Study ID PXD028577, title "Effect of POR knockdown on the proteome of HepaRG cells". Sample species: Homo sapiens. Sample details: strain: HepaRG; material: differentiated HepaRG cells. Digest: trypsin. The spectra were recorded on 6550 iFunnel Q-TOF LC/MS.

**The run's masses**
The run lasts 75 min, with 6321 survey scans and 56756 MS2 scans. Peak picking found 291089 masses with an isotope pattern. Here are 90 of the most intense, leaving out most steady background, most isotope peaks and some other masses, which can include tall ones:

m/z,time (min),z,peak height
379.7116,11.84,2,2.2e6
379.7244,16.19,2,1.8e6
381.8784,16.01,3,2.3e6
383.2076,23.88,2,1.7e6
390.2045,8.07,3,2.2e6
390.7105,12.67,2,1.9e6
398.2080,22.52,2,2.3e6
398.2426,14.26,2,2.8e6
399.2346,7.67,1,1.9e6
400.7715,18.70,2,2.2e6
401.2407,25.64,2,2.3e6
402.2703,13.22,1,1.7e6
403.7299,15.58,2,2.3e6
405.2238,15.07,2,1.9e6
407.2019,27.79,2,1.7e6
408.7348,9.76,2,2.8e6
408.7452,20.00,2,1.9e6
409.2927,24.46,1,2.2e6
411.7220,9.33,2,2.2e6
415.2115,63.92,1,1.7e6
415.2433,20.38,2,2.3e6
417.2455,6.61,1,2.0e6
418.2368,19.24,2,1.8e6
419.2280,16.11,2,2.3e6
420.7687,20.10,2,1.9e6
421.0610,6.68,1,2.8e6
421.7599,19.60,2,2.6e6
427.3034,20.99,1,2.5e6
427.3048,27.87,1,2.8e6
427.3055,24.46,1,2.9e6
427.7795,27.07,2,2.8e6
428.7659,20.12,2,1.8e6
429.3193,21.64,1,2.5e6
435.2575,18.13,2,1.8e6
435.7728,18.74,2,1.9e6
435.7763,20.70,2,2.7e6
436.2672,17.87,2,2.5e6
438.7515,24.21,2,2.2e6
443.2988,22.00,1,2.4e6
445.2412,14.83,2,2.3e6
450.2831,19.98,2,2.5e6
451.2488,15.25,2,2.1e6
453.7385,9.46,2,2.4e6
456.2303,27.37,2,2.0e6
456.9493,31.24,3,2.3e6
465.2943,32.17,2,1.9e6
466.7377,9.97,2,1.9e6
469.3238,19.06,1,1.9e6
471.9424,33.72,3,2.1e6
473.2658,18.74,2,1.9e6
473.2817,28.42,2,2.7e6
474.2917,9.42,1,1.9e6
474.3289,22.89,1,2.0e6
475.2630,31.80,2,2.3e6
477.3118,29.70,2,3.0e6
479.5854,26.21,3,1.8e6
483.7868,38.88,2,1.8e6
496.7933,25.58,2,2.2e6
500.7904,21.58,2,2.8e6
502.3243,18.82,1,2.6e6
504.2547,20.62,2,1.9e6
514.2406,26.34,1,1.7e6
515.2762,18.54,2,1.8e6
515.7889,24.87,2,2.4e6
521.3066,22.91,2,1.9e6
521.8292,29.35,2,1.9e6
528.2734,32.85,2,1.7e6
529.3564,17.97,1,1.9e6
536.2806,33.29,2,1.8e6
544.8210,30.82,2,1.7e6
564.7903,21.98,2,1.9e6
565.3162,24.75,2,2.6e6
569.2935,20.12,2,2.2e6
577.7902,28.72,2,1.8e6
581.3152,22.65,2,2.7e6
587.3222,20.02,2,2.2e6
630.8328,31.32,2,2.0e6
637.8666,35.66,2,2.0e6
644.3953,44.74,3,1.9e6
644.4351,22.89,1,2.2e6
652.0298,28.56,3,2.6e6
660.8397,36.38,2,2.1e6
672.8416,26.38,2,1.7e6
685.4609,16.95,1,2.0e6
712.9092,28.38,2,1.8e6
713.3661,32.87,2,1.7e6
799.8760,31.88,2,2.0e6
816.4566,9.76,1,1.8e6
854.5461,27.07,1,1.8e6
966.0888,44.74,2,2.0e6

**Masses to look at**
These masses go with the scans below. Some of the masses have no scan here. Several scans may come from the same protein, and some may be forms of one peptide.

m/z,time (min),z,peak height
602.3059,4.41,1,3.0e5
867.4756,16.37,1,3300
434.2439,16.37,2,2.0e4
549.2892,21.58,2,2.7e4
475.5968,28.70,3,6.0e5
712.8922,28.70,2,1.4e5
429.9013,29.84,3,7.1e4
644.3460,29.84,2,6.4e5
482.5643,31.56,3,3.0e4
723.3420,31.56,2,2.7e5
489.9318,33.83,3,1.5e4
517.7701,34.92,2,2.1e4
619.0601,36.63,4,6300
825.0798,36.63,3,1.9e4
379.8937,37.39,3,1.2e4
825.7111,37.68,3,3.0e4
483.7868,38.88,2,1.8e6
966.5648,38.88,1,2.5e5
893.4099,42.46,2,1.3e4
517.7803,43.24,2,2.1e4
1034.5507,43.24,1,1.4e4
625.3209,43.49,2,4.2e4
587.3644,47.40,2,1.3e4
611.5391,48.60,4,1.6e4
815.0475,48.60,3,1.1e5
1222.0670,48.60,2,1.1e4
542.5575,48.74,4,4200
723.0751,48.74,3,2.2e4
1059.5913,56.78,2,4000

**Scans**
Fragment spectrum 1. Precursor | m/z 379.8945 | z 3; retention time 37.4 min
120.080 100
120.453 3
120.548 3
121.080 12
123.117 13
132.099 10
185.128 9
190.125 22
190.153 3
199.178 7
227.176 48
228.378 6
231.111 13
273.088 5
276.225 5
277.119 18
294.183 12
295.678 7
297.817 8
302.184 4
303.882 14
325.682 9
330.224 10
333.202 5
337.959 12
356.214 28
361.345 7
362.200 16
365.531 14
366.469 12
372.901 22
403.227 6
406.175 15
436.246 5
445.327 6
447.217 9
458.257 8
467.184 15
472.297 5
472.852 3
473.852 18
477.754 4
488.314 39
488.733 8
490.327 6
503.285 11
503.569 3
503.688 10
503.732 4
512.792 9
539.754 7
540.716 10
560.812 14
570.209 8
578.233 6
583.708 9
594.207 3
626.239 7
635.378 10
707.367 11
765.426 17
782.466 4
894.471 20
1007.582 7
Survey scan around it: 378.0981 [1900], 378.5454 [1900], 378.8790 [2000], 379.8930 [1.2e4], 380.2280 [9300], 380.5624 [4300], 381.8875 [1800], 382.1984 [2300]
Interpreted peaks: imm F = 120.080 | b2 = 227.176 | y4 = 488.314 | b3 = 356.214 | y7-NH3 = 894.471 | y6-NH3 = 765.426 | b6 = 707.367 | b4 = 503.285 | y5 = 635.378 | y8^2 = 512.792 | a2 = 199.178 | y6 = 782.466
Best candidate: ILEFFGLKK[Carbamyl], 0.45 / ILEFFGLK[Carbamyl]K, 0.40
Positional isomers that this scan does not fully resolve.
From: Protein disulfide-isomerase (P4HB, P07237)

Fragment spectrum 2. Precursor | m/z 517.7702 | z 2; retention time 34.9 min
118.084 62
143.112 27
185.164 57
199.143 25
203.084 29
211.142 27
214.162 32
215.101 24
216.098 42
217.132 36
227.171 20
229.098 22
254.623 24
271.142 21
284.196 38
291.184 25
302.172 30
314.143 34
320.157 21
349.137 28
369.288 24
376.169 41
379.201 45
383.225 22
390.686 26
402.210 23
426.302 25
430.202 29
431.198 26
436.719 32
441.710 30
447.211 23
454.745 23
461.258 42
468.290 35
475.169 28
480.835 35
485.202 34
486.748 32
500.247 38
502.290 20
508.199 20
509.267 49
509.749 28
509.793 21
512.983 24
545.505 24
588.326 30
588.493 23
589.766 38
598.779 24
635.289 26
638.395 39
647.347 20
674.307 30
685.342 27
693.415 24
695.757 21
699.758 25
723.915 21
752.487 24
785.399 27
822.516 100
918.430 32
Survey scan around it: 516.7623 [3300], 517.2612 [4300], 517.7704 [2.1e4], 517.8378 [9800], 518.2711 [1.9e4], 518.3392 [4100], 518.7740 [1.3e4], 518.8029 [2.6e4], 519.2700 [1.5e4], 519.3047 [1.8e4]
Interpreted peaks: p-NH3^2 = 509.267 | b3 = 376.169 | b5 = 588.326 | b7-H2O = 785.399 | b6-NH3 = 685.342 | y2-NH3 = 215.101 | y4 = 447.211 | b2 = 229.098
Best candidate: PMFIVNTNV, 0.35
From: Macrophage migration inhibitory factor (MIF, P14174), if the peptide is right

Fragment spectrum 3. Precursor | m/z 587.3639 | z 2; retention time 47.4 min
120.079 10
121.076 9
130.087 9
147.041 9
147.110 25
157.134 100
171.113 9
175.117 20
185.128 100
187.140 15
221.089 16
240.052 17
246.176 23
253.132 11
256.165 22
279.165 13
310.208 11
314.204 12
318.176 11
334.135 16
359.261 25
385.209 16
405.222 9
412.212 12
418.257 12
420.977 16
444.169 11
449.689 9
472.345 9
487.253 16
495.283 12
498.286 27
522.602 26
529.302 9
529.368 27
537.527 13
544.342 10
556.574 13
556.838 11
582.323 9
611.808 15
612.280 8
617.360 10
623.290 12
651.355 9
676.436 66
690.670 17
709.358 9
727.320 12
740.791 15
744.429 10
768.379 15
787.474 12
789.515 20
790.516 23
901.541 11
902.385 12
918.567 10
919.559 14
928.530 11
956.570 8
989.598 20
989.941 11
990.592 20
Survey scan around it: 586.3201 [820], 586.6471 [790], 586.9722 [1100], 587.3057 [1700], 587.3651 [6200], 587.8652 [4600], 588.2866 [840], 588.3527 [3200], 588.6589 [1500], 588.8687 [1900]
Interpreted peaks: b2 = 185.128 | a2 = 157.134 | y6 = 676.436 | b5 = 498.286 | y5 = 529.368 | y1 = 147.110 | y3 = 359.261 | y2 = 246.176 | b3 = 256.165 | y7 = 789.515 | y9 = 989.598 | b4 = 385.209 | y8-NH3 = 901.541 | b9 = 928.530 | imm F = 120.079 | y8 = 918.567 | y1-NH3 = 130.087 | y4 = 472.345 | int(GL) = 171.113
Best candidate: ALAELFGLLVK, 0.99
From: E3 ubiquitin-protein ligase HUWE1 (HUWE1, Q7Z6Z7)

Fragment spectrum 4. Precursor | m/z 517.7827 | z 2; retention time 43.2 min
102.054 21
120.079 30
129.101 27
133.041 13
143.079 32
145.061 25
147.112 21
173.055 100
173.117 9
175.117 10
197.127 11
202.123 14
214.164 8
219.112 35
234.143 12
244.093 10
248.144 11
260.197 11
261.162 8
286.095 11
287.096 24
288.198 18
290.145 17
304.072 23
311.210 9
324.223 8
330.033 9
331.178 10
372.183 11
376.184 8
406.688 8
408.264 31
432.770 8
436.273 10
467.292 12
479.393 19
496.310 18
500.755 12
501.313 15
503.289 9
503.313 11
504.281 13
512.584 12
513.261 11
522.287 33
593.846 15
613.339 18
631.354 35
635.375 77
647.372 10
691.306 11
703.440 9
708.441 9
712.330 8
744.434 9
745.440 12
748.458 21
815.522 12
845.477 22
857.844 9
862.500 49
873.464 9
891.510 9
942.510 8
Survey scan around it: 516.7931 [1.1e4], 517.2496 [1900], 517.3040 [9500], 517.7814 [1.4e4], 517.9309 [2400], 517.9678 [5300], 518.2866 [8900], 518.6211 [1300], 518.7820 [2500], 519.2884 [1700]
Interpreted peaks: b1 = 173.055 | y5 = 635.375 | y7 = 862.500 | y4 = 522.287 | imm F = 120.079 | y1-H2O = 129.101 | a1 = 145.061 | b2 = 287.096 | y7-NH3 = 845.477 | imm E = 102.054 | y1 = 147.112 | y6 = 748.458 | y4-H2O = 504.281 | a3 = 372.183 | y2 = 260.197 | b4 = 513.261 | int(LDF) = 376.184
Best candidate: [Carbamyl]-ENLLDFIK, 0.90
From: Protein disulfide-isomerase (P4HB, P07237)

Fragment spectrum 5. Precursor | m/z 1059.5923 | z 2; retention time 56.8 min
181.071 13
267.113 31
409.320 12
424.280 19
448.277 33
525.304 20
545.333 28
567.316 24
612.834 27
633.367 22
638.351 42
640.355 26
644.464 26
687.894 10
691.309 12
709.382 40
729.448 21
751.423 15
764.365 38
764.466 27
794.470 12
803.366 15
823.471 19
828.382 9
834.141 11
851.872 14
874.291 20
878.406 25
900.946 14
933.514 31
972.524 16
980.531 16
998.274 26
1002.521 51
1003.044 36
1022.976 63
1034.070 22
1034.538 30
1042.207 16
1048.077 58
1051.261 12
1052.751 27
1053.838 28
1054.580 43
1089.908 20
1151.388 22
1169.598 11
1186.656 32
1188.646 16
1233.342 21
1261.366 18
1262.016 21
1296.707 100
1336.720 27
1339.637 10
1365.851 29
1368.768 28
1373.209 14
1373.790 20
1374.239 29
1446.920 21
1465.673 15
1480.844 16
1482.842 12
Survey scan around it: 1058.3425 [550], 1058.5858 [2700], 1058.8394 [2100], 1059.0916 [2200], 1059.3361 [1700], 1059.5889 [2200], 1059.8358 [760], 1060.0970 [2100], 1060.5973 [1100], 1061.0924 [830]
Interpreted peaks: y12 = 1296.707 | b6 = 638.351 | y12-NH3^2 = 640.355 | b5 = 567.316 | y14 = 1480.844 | b7 = 751.423
Best candidate: NPEILAIAPVLLDALTDPSR, 0.45
From: Stalled ribosome sensor GCN1 (GCN1, Q92616), if the peptide is right

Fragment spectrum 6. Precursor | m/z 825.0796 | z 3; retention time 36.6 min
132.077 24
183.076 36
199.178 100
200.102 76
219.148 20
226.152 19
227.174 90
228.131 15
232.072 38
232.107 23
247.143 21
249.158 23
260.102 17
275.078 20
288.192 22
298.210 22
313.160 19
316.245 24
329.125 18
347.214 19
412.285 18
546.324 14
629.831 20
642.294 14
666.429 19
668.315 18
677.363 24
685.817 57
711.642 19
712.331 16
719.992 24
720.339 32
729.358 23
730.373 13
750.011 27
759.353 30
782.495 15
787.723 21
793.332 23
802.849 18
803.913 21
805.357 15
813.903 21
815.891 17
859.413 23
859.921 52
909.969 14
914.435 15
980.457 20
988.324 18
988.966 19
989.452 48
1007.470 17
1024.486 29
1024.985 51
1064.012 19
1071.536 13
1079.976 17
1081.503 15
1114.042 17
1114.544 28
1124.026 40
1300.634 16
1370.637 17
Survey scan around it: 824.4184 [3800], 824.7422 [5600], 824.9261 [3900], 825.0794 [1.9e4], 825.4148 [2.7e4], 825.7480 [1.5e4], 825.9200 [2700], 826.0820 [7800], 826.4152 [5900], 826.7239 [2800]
Interpreted peaks: a2 = 199.178 | b2 = 227.174 | y12^2 = 685.817 | y18^2 13C = 1024.985 | y20^2 = 1124.026 | y13^2 = 759.353 | y18^2 = 1024.486 | y15^2 = 859.413 | b3 = 298.210 | y17-NH3^2 = 980.457 | y17^2 = 988.966 | y14^2 = 815.891 | y19-NH3^2 = 1079.976 | y12 = 1370.637 | y6 = 730.373 | y9 = 1071.536
Best candidate: LIAQAC[Carbamidomethyl]VSIFPDSGHFNVDNIR, 0.90
From: T-complex protein 1 subunit theta (CCT8, P50990)

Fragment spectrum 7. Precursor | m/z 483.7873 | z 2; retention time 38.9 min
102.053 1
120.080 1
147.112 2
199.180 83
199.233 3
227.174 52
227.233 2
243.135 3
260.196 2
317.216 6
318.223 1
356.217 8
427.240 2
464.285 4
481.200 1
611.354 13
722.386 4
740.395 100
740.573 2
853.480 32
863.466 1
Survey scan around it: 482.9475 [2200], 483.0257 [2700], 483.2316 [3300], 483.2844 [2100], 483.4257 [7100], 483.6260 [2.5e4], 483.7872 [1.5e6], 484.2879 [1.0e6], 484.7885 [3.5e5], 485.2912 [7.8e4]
Interpreted peaks: y6 = 740.395 | a2 = 199.180 | b2 = 227.174 | y7 = 853.480 | y5 = 611.354 | b3 = 356.217 | y3 = 317.216 | y4 = 464.285 | y6-H2O = 722.386 | int(LE) = 243.135 | y1 = 147.112 | y7^2 = 427.240 | y2 = 260.196 | imm F = 120.080 | imm E = 102.053
Best candidate: ILEFFGLK, 0.99
From: Protein disulfide-isomerase (P4HB, P07237)

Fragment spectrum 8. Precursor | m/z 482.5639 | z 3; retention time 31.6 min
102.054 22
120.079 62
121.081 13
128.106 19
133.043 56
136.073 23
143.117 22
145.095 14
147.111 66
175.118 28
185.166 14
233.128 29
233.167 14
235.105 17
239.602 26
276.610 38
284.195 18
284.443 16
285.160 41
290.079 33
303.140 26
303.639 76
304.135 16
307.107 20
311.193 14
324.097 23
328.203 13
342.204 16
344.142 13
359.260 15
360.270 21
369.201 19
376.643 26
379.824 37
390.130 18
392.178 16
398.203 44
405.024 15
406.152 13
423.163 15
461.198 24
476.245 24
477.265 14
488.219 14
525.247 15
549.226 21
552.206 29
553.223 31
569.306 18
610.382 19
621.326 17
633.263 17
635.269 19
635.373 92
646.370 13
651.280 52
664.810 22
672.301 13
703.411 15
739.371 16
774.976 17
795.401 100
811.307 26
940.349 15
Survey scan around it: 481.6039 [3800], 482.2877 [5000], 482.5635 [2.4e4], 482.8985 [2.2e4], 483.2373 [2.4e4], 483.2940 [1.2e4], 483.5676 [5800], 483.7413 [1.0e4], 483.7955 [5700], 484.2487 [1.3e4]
Interpreted peaks: y6 = 795.401 | y5 = 635.373 | y1 = 147.111 | imm F = 120.079 | imm C(cam) = 133.043 | b5 = 651.280 | y6^2 = 398.203 | b4 = 552.206 | b6 = 811.307 | imm Y = 136.073 | y10-H2O^2 = 664.810 | imm E = 102.054 | b5-H2O = 633.263 | b3 = 423.163 | b7 = 940.349 | y3 = 359.260
Best candidate: VYC[Carbamidomethyl]EVC[Carbamidomethyl]EFLVK, 0.98
From: Prosaposin (PSAP, P07602)

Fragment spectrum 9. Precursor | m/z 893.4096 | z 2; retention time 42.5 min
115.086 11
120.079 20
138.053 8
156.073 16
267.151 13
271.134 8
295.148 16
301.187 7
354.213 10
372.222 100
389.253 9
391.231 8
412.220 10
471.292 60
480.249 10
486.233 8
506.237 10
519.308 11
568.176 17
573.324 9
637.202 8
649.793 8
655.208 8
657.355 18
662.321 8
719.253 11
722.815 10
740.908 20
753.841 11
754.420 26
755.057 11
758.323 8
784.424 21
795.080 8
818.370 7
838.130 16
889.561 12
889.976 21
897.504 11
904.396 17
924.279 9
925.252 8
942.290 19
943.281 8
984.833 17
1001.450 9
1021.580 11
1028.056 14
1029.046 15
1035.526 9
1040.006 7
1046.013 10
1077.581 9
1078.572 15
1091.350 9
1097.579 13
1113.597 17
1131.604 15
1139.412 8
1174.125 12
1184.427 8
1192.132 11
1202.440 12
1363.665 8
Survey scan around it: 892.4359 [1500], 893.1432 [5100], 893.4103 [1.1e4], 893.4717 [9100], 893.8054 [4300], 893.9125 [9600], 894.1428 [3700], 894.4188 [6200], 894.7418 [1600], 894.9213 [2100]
Interpreted peaks: y3 = 372.222 | y4 = 471.292 | imm F = 120.079 | b8 = 942.290 | b4 = 568.176 | y10-H2O = 1113.597 | y10 = 1131.604 | b10 = 1202.440 | y3-H2O = 354.213 | b8-H2O = 924.279 | b10-H2O = 1184.427 | b5 = 655.208 | b5-H2O = 637.202 | b8-NH3 = 925.252
Best candidate: C[Pyro-carbamidomethyl]FYNSDGDFLIVPQK, 0.35
From: Homogentisate 1,2-dioxygenase (HGD, Q93099), if the peptide is right

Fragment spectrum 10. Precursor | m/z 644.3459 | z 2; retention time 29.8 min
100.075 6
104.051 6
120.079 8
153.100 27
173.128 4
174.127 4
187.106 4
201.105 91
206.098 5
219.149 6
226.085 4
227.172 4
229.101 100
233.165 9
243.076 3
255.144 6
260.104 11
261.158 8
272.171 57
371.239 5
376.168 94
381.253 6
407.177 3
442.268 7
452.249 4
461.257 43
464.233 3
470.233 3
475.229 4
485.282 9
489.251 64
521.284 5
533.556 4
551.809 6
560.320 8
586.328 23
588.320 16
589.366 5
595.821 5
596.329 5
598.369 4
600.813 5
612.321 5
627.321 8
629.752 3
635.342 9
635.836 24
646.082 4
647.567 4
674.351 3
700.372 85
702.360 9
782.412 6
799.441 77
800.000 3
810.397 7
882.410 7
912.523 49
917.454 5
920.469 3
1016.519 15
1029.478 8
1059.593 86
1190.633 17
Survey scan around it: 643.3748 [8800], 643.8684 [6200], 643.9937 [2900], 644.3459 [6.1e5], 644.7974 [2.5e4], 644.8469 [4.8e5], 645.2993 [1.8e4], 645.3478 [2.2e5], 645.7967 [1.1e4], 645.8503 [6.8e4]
Interpreted peaks: b2 = 229.101 | b3 = 376.168 | a2 = 201.105 | y9 = 1059.593 | y6 = 700.372 | y7 = 799.441 | b4 = 489.251 | y2 = 272.171 | y8 = 912.523 | a4 = 461.257 | p-NH3^2 = 635.836 | y5 = 586.328 | y10 = 1190.633 | b5 = 588.320 | b9 = 1016.519 | int(FI-CO) = 233.165 | b6 = 702.360 | p-H2O^2 = 635.342 | y4 = 485.282 | imm F = 120.079 | int(FI) = 261.158 | y2-NH3 = 255.144 | y7-NH3 = 782.412 | imm M = 104.051 | y3 = 371.239 | y10^2 = 595.821 | b8 = 917.454
Best candidate: PMFIVNTNVPR, 0.99
From: Macrophage migration inhibitory factor (MIF, P14174)

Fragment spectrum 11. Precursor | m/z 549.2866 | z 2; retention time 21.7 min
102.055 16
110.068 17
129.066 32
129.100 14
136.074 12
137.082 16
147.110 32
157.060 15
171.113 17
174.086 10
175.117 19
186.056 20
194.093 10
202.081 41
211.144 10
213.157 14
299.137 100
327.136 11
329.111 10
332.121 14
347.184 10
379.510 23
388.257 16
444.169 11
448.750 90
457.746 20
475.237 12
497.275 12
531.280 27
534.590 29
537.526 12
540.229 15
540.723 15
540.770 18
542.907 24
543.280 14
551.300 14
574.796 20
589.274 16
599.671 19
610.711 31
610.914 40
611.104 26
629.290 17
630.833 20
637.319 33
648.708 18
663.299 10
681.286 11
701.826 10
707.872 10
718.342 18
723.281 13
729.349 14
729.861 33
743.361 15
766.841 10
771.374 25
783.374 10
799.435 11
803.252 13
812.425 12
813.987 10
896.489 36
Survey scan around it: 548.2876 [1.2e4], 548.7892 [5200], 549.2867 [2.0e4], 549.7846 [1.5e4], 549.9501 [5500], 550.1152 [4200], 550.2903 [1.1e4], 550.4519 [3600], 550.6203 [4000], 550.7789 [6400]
Interpreted peaks: b3 = 299.137 | y7^2 = 448.750 | b2 = 202.081 | y7 = 896.489 | y1 = 147.110 | p-NH3^2 = 540.770 | y3 = 388.257 | imm Y = 136.074 | y6 = 799.435 | a2 = 174.086
Best candidate: SNPTFYLQK, 0.90
From: Acyl-CoA dehydrogenase family member 11 (ACAD11, Q709F0)

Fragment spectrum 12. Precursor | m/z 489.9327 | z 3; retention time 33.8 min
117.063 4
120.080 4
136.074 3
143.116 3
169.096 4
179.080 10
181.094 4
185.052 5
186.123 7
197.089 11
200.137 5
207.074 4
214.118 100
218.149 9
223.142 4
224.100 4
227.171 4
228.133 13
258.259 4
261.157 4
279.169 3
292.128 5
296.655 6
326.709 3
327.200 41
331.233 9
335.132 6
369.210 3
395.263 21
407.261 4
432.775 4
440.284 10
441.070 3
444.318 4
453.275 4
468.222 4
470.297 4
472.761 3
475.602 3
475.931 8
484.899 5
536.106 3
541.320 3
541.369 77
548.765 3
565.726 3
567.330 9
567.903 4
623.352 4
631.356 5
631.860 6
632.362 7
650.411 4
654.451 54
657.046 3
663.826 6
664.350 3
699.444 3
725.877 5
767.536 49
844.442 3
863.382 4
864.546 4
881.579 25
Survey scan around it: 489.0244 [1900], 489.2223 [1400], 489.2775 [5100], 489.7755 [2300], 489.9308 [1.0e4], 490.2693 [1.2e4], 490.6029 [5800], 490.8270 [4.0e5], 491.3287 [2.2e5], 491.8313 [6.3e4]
Interpreted peaks: nothing assigned
Best candidate: not identified

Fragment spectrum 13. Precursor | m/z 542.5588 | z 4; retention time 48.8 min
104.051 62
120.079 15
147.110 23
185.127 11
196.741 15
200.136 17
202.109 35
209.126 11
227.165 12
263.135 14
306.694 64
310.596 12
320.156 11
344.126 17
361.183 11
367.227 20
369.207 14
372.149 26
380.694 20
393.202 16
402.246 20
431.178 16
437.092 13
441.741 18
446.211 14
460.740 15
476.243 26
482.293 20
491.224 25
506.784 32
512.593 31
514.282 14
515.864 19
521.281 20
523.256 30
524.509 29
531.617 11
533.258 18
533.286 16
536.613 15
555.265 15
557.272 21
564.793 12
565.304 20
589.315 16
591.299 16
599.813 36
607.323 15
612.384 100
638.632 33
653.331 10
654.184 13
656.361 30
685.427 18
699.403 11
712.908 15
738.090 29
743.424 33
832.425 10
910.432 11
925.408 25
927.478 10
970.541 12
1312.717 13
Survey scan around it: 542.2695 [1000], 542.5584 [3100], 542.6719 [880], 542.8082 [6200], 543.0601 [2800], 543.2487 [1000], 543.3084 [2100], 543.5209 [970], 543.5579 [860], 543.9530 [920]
Interpreted peaks: y5 = 612.384 | y5^2 = 306.694 | imm M = 104.051 | b11^2 = 599.813 | y6 = 743.424 | b12^2 = 656.361 | y3 = 402.246 | imm F = 120.079 | b13^2 = 712.908 | b8 = 927.478
Best candidate: FVHFIDAPSLALIMPIVQR, 0.90
From: Stalled ribosome sensor GCN1 (GCN1, Q92616)

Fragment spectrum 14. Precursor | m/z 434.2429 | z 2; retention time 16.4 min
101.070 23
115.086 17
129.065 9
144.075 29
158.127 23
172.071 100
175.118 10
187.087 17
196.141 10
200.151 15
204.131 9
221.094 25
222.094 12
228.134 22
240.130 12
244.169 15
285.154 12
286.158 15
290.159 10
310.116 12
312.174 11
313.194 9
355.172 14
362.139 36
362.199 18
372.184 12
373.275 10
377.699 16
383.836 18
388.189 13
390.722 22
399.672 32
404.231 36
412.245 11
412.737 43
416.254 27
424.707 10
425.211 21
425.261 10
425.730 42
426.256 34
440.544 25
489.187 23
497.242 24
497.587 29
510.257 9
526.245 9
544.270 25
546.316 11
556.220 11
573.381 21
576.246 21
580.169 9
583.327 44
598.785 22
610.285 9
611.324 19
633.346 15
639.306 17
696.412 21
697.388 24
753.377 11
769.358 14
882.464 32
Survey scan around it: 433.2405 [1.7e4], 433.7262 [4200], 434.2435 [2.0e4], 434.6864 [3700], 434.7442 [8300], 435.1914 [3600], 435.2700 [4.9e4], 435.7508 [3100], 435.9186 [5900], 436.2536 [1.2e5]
Interpreted peaks: b1 = 172.071 | y5 = 583.327 | p-NH3^2 = 425.730 | a1 = 144.075 | imm Q = 101.070 | y6 = 696.412 | b4-H2O = 425.211 | b2 = 285.154 | b3 = 372.184 | y2 = 312.174 | y1 = 175.118 | y3 = 425.261
Best candidate: [Carbamyl]-QLSALHR, 0.90
From: Large ribosomal subunit protein eL15 (RPL15, P61313)

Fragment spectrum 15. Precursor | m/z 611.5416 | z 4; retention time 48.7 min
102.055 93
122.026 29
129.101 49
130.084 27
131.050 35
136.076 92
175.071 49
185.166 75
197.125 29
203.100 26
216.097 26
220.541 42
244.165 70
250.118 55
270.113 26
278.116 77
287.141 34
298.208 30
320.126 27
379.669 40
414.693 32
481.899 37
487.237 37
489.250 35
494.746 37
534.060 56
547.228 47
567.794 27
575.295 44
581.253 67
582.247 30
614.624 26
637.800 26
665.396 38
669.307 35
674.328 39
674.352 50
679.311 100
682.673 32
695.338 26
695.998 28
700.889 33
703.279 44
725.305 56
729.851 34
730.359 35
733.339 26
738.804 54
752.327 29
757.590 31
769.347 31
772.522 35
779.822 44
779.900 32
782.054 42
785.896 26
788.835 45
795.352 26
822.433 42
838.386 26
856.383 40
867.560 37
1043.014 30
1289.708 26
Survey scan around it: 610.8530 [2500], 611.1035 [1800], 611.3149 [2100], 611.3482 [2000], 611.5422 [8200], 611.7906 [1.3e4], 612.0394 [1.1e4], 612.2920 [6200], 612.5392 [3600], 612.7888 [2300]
Interpreted peaks: imm E = 102.055 | imm Y = 136.076 | b2 = 278.116 | y2 = 244.165 | y9^2 = 581.253 | a2 = 250.118 | y1-H2O = 129.101 | b7 = 856.383 | y12^2 13C = 730.359 | y12^2 = 729.851 | b6 = 769.347 | b6-NH3 = 752.327 | y1-NH3 = 130.084 | b7-H2O = 838.386 | y10^2 = 637.800
Best candidate: NYISQYSEIAIQMMMHMQPK, 0.90
From: Prosaposin (PSAP, P07602)

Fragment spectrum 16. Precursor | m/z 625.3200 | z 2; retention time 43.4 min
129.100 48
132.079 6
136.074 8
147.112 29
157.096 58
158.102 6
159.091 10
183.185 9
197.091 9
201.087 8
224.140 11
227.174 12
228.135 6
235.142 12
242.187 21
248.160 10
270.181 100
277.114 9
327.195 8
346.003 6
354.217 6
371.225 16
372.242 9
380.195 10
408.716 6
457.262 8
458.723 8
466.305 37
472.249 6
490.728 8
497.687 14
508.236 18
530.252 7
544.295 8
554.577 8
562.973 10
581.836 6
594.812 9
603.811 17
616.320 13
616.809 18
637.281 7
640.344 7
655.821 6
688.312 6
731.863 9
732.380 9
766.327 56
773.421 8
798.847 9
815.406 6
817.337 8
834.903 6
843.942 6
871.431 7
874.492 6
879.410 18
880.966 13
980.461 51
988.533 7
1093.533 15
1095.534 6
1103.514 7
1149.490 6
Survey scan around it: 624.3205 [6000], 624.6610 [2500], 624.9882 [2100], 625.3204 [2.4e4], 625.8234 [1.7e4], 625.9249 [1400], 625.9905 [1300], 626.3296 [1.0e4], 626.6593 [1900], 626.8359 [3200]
Interpreted peaks: b2 = 270.181 | b1 = 157.096 | y6 = 766.327 | y8 = 980.461 | a1 = 129.100 | b4-H2O = 466.305 | y1 = 147.112 | a2 = 242.187 | p-NH3^2 = 616.809 | y4 = 508.236 | y7 = 879.410 | b3 = 371.225 | y9 = 1093.533 | p-H2O^2 = 616.320 | y2 = 248.160 | int(ITLE) = 457.262 | y8^2 = 490.728 | b9 = 1103.514 | y5 = 637.281 | b7 = 871.431 | b1 13C = 158.102
Best candidate: [Carbamyl]-LITLEEEMTK, 0.85
From: Protein disulfide-isomerase (P4HB, P07237)

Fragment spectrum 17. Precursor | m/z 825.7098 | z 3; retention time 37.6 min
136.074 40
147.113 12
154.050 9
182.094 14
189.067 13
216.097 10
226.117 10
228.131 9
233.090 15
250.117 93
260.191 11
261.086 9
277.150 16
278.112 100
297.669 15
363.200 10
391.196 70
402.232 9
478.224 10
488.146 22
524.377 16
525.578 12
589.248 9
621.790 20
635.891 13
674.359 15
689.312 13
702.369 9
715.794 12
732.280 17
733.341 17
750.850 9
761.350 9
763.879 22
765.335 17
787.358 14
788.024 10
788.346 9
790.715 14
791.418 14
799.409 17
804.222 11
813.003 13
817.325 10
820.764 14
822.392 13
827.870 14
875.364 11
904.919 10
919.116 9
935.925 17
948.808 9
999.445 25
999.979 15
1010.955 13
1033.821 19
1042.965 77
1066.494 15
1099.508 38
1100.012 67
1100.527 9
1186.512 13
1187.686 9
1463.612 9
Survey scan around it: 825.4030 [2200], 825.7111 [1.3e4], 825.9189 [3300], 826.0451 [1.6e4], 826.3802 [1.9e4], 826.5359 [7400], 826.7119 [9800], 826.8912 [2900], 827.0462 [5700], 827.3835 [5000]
Interpreted peaks: b2 = 278.112 | a2 = 250.117 | y17^2 = 1042.965 | b3 = 391.196 | y18^2 13C = 1100.012 | imm Y = 136.074 | y18^2 = 1099.508 | y16^2 = 999.445 | y18^3 = 733.341 | y6 = 787.358 | y11^2 = 689.312 | y1 = 147.113 | int(SQ) = 216.097 | b4 = 478.224 | a3 = 363.200 | int(QP) = 226.117 | b2-NH3 = 261.086
Best candidate: NYISQYSEIAIQM[Oxidation]MMHM[Oxidation]QPK, 0.35 / NYISQYSEIAIQMM[Oxidation]MHM[Oxidation]QPK, 0.25 / NYISQYSEIAIQM[Oxidation]MM[Oxidation]HMQPK, 0.15 / NYISQYSEIAIQMM[Oxidation]M[Oxidation]HMQPK, 0.10
Positional isomers that this scan does not fully resolve.
From: Prosaposin (PSAP, P07602)

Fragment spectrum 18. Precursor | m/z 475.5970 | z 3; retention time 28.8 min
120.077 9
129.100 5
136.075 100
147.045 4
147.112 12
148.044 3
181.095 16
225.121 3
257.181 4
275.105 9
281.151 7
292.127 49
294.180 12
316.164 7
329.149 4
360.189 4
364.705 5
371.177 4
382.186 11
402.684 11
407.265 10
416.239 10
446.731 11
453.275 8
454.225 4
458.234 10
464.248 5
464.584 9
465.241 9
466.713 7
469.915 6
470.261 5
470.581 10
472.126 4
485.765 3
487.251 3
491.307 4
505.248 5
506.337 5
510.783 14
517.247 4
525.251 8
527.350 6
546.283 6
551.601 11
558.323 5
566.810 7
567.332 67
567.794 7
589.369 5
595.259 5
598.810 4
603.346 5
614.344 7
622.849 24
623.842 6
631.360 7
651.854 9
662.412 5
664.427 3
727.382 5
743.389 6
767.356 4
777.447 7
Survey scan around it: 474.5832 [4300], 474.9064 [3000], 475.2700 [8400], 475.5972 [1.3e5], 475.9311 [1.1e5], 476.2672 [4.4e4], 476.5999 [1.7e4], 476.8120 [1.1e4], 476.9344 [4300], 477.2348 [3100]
Interpreted peaks: imm Y = 136.075 | y10^2 = 567.332 | b2 = 292.127 | y11-NH3^2 = 622.849 | y9^2 = 510.783 | y1 = 147.112 | y2 = 294.180 | b6^2 = 382.186 | y3 = 407.265 | b2-NH3 = 275.105 | y8^2 = 453.275 | y7 = 777.447 | y11^2 = 631.360 | p-NH3^3 = 469.915 | y4 = 506.337 | y6 = 662.412 | y1-H2O = 129.100 | y10-H2O^2 = 558.323
Best candidate: YQLDKDGVVLFK, 0.99
From: Protein disulfide-isomerase (P4HB, P07237)

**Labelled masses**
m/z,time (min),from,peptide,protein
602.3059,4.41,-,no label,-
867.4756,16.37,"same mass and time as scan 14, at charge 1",[Carbamyl]-QLSALHR,RPL15
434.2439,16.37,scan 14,[Carbamyl]-QLSALHR,RPL15
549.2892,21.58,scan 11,SNPTFYLQK,ACAD11
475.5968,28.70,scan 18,YQLDKDGVVLFK,P4HB
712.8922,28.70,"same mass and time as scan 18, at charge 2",YQLDKDGVVLFK,P4HB
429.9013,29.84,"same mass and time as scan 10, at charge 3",PMFIVNTNVPR,MIF
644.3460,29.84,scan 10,PMFIVNTNVPR,MIF
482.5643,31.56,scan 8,VYC[Carbamidomethyl]EVC[Carbamidomethyl]EFLVK,PSAP
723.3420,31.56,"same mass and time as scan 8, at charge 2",VYC[Carbamidomethyl]EVC[Carbamidomethyl]EFLVK,PSAP
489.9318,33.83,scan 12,no label,-
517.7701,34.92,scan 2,PMFIVNTNV (only a guess),"MIF, if the peptide is right"
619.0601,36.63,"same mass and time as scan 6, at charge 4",LIAQAC[Carbamidomethyl]VSIFPDSGHFNVDNIR,CCT8
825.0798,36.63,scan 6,LIAQAC[Carbamidomethyl]VSIFPDSGHFNVDNIR,CCT8
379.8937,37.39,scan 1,ILEFFGLKK[Carbamyl] (site uncertain),P4HB
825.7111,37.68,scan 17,NYISQYSEIAIQM[Oxidation]MMHM[Oxidation]QPK (site uncertain),PSAP
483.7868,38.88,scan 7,ILEFFGLK,P4HB
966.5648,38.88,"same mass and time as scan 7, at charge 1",ILEFFGLK,P4HB
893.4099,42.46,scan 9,C[Pyro-carbamidomethyl]FYNSDGDFLIVPQK (only a guess),"HGD, if the peptide is right"
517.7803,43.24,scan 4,[Carbamyl]-ENLLDFIK,P4HB
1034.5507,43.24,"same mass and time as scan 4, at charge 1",[Carbamyl]-ENLLDFIK,P4HB
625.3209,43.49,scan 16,[Carbamyl]-LITLEEEMTK,P4HB
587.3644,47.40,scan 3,ALAELFGLLVK,HUWE1
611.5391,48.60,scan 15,NYISQYSEIAIQMMMHMQPK,PSAP
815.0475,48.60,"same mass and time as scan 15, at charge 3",NYISQYSEIAIQMMMHMQPK,PSAP
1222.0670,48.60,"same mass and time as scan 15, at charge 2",NYISQYSEIAIQMMMHMQPK,PSAP
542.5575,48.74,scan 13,FVHFIDAPSLALIMPIVQR,GCN1
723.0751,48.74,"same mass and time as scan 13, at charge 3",FVHFIDAPSLALIMPIVQR,GCN1
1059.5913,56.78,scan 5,NPEILAIAPVLLDALTDPSR (only a guess),"GCN1, if the peptide is right"

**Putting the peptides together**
- Scans 1, 4, 7, 16 and 18: 5 peptides of Protein disulfide-isomerase (P4HB, P07237). These scans cover residues 196-207, 223-230, 301-309 and 317-326 of its 508 residues.
- Scans 8, 15 and 17: 2 peptides of Prosaposin (PSAP, P07602). These scans cover residues 243-262 and 313-323 of its 524 residues.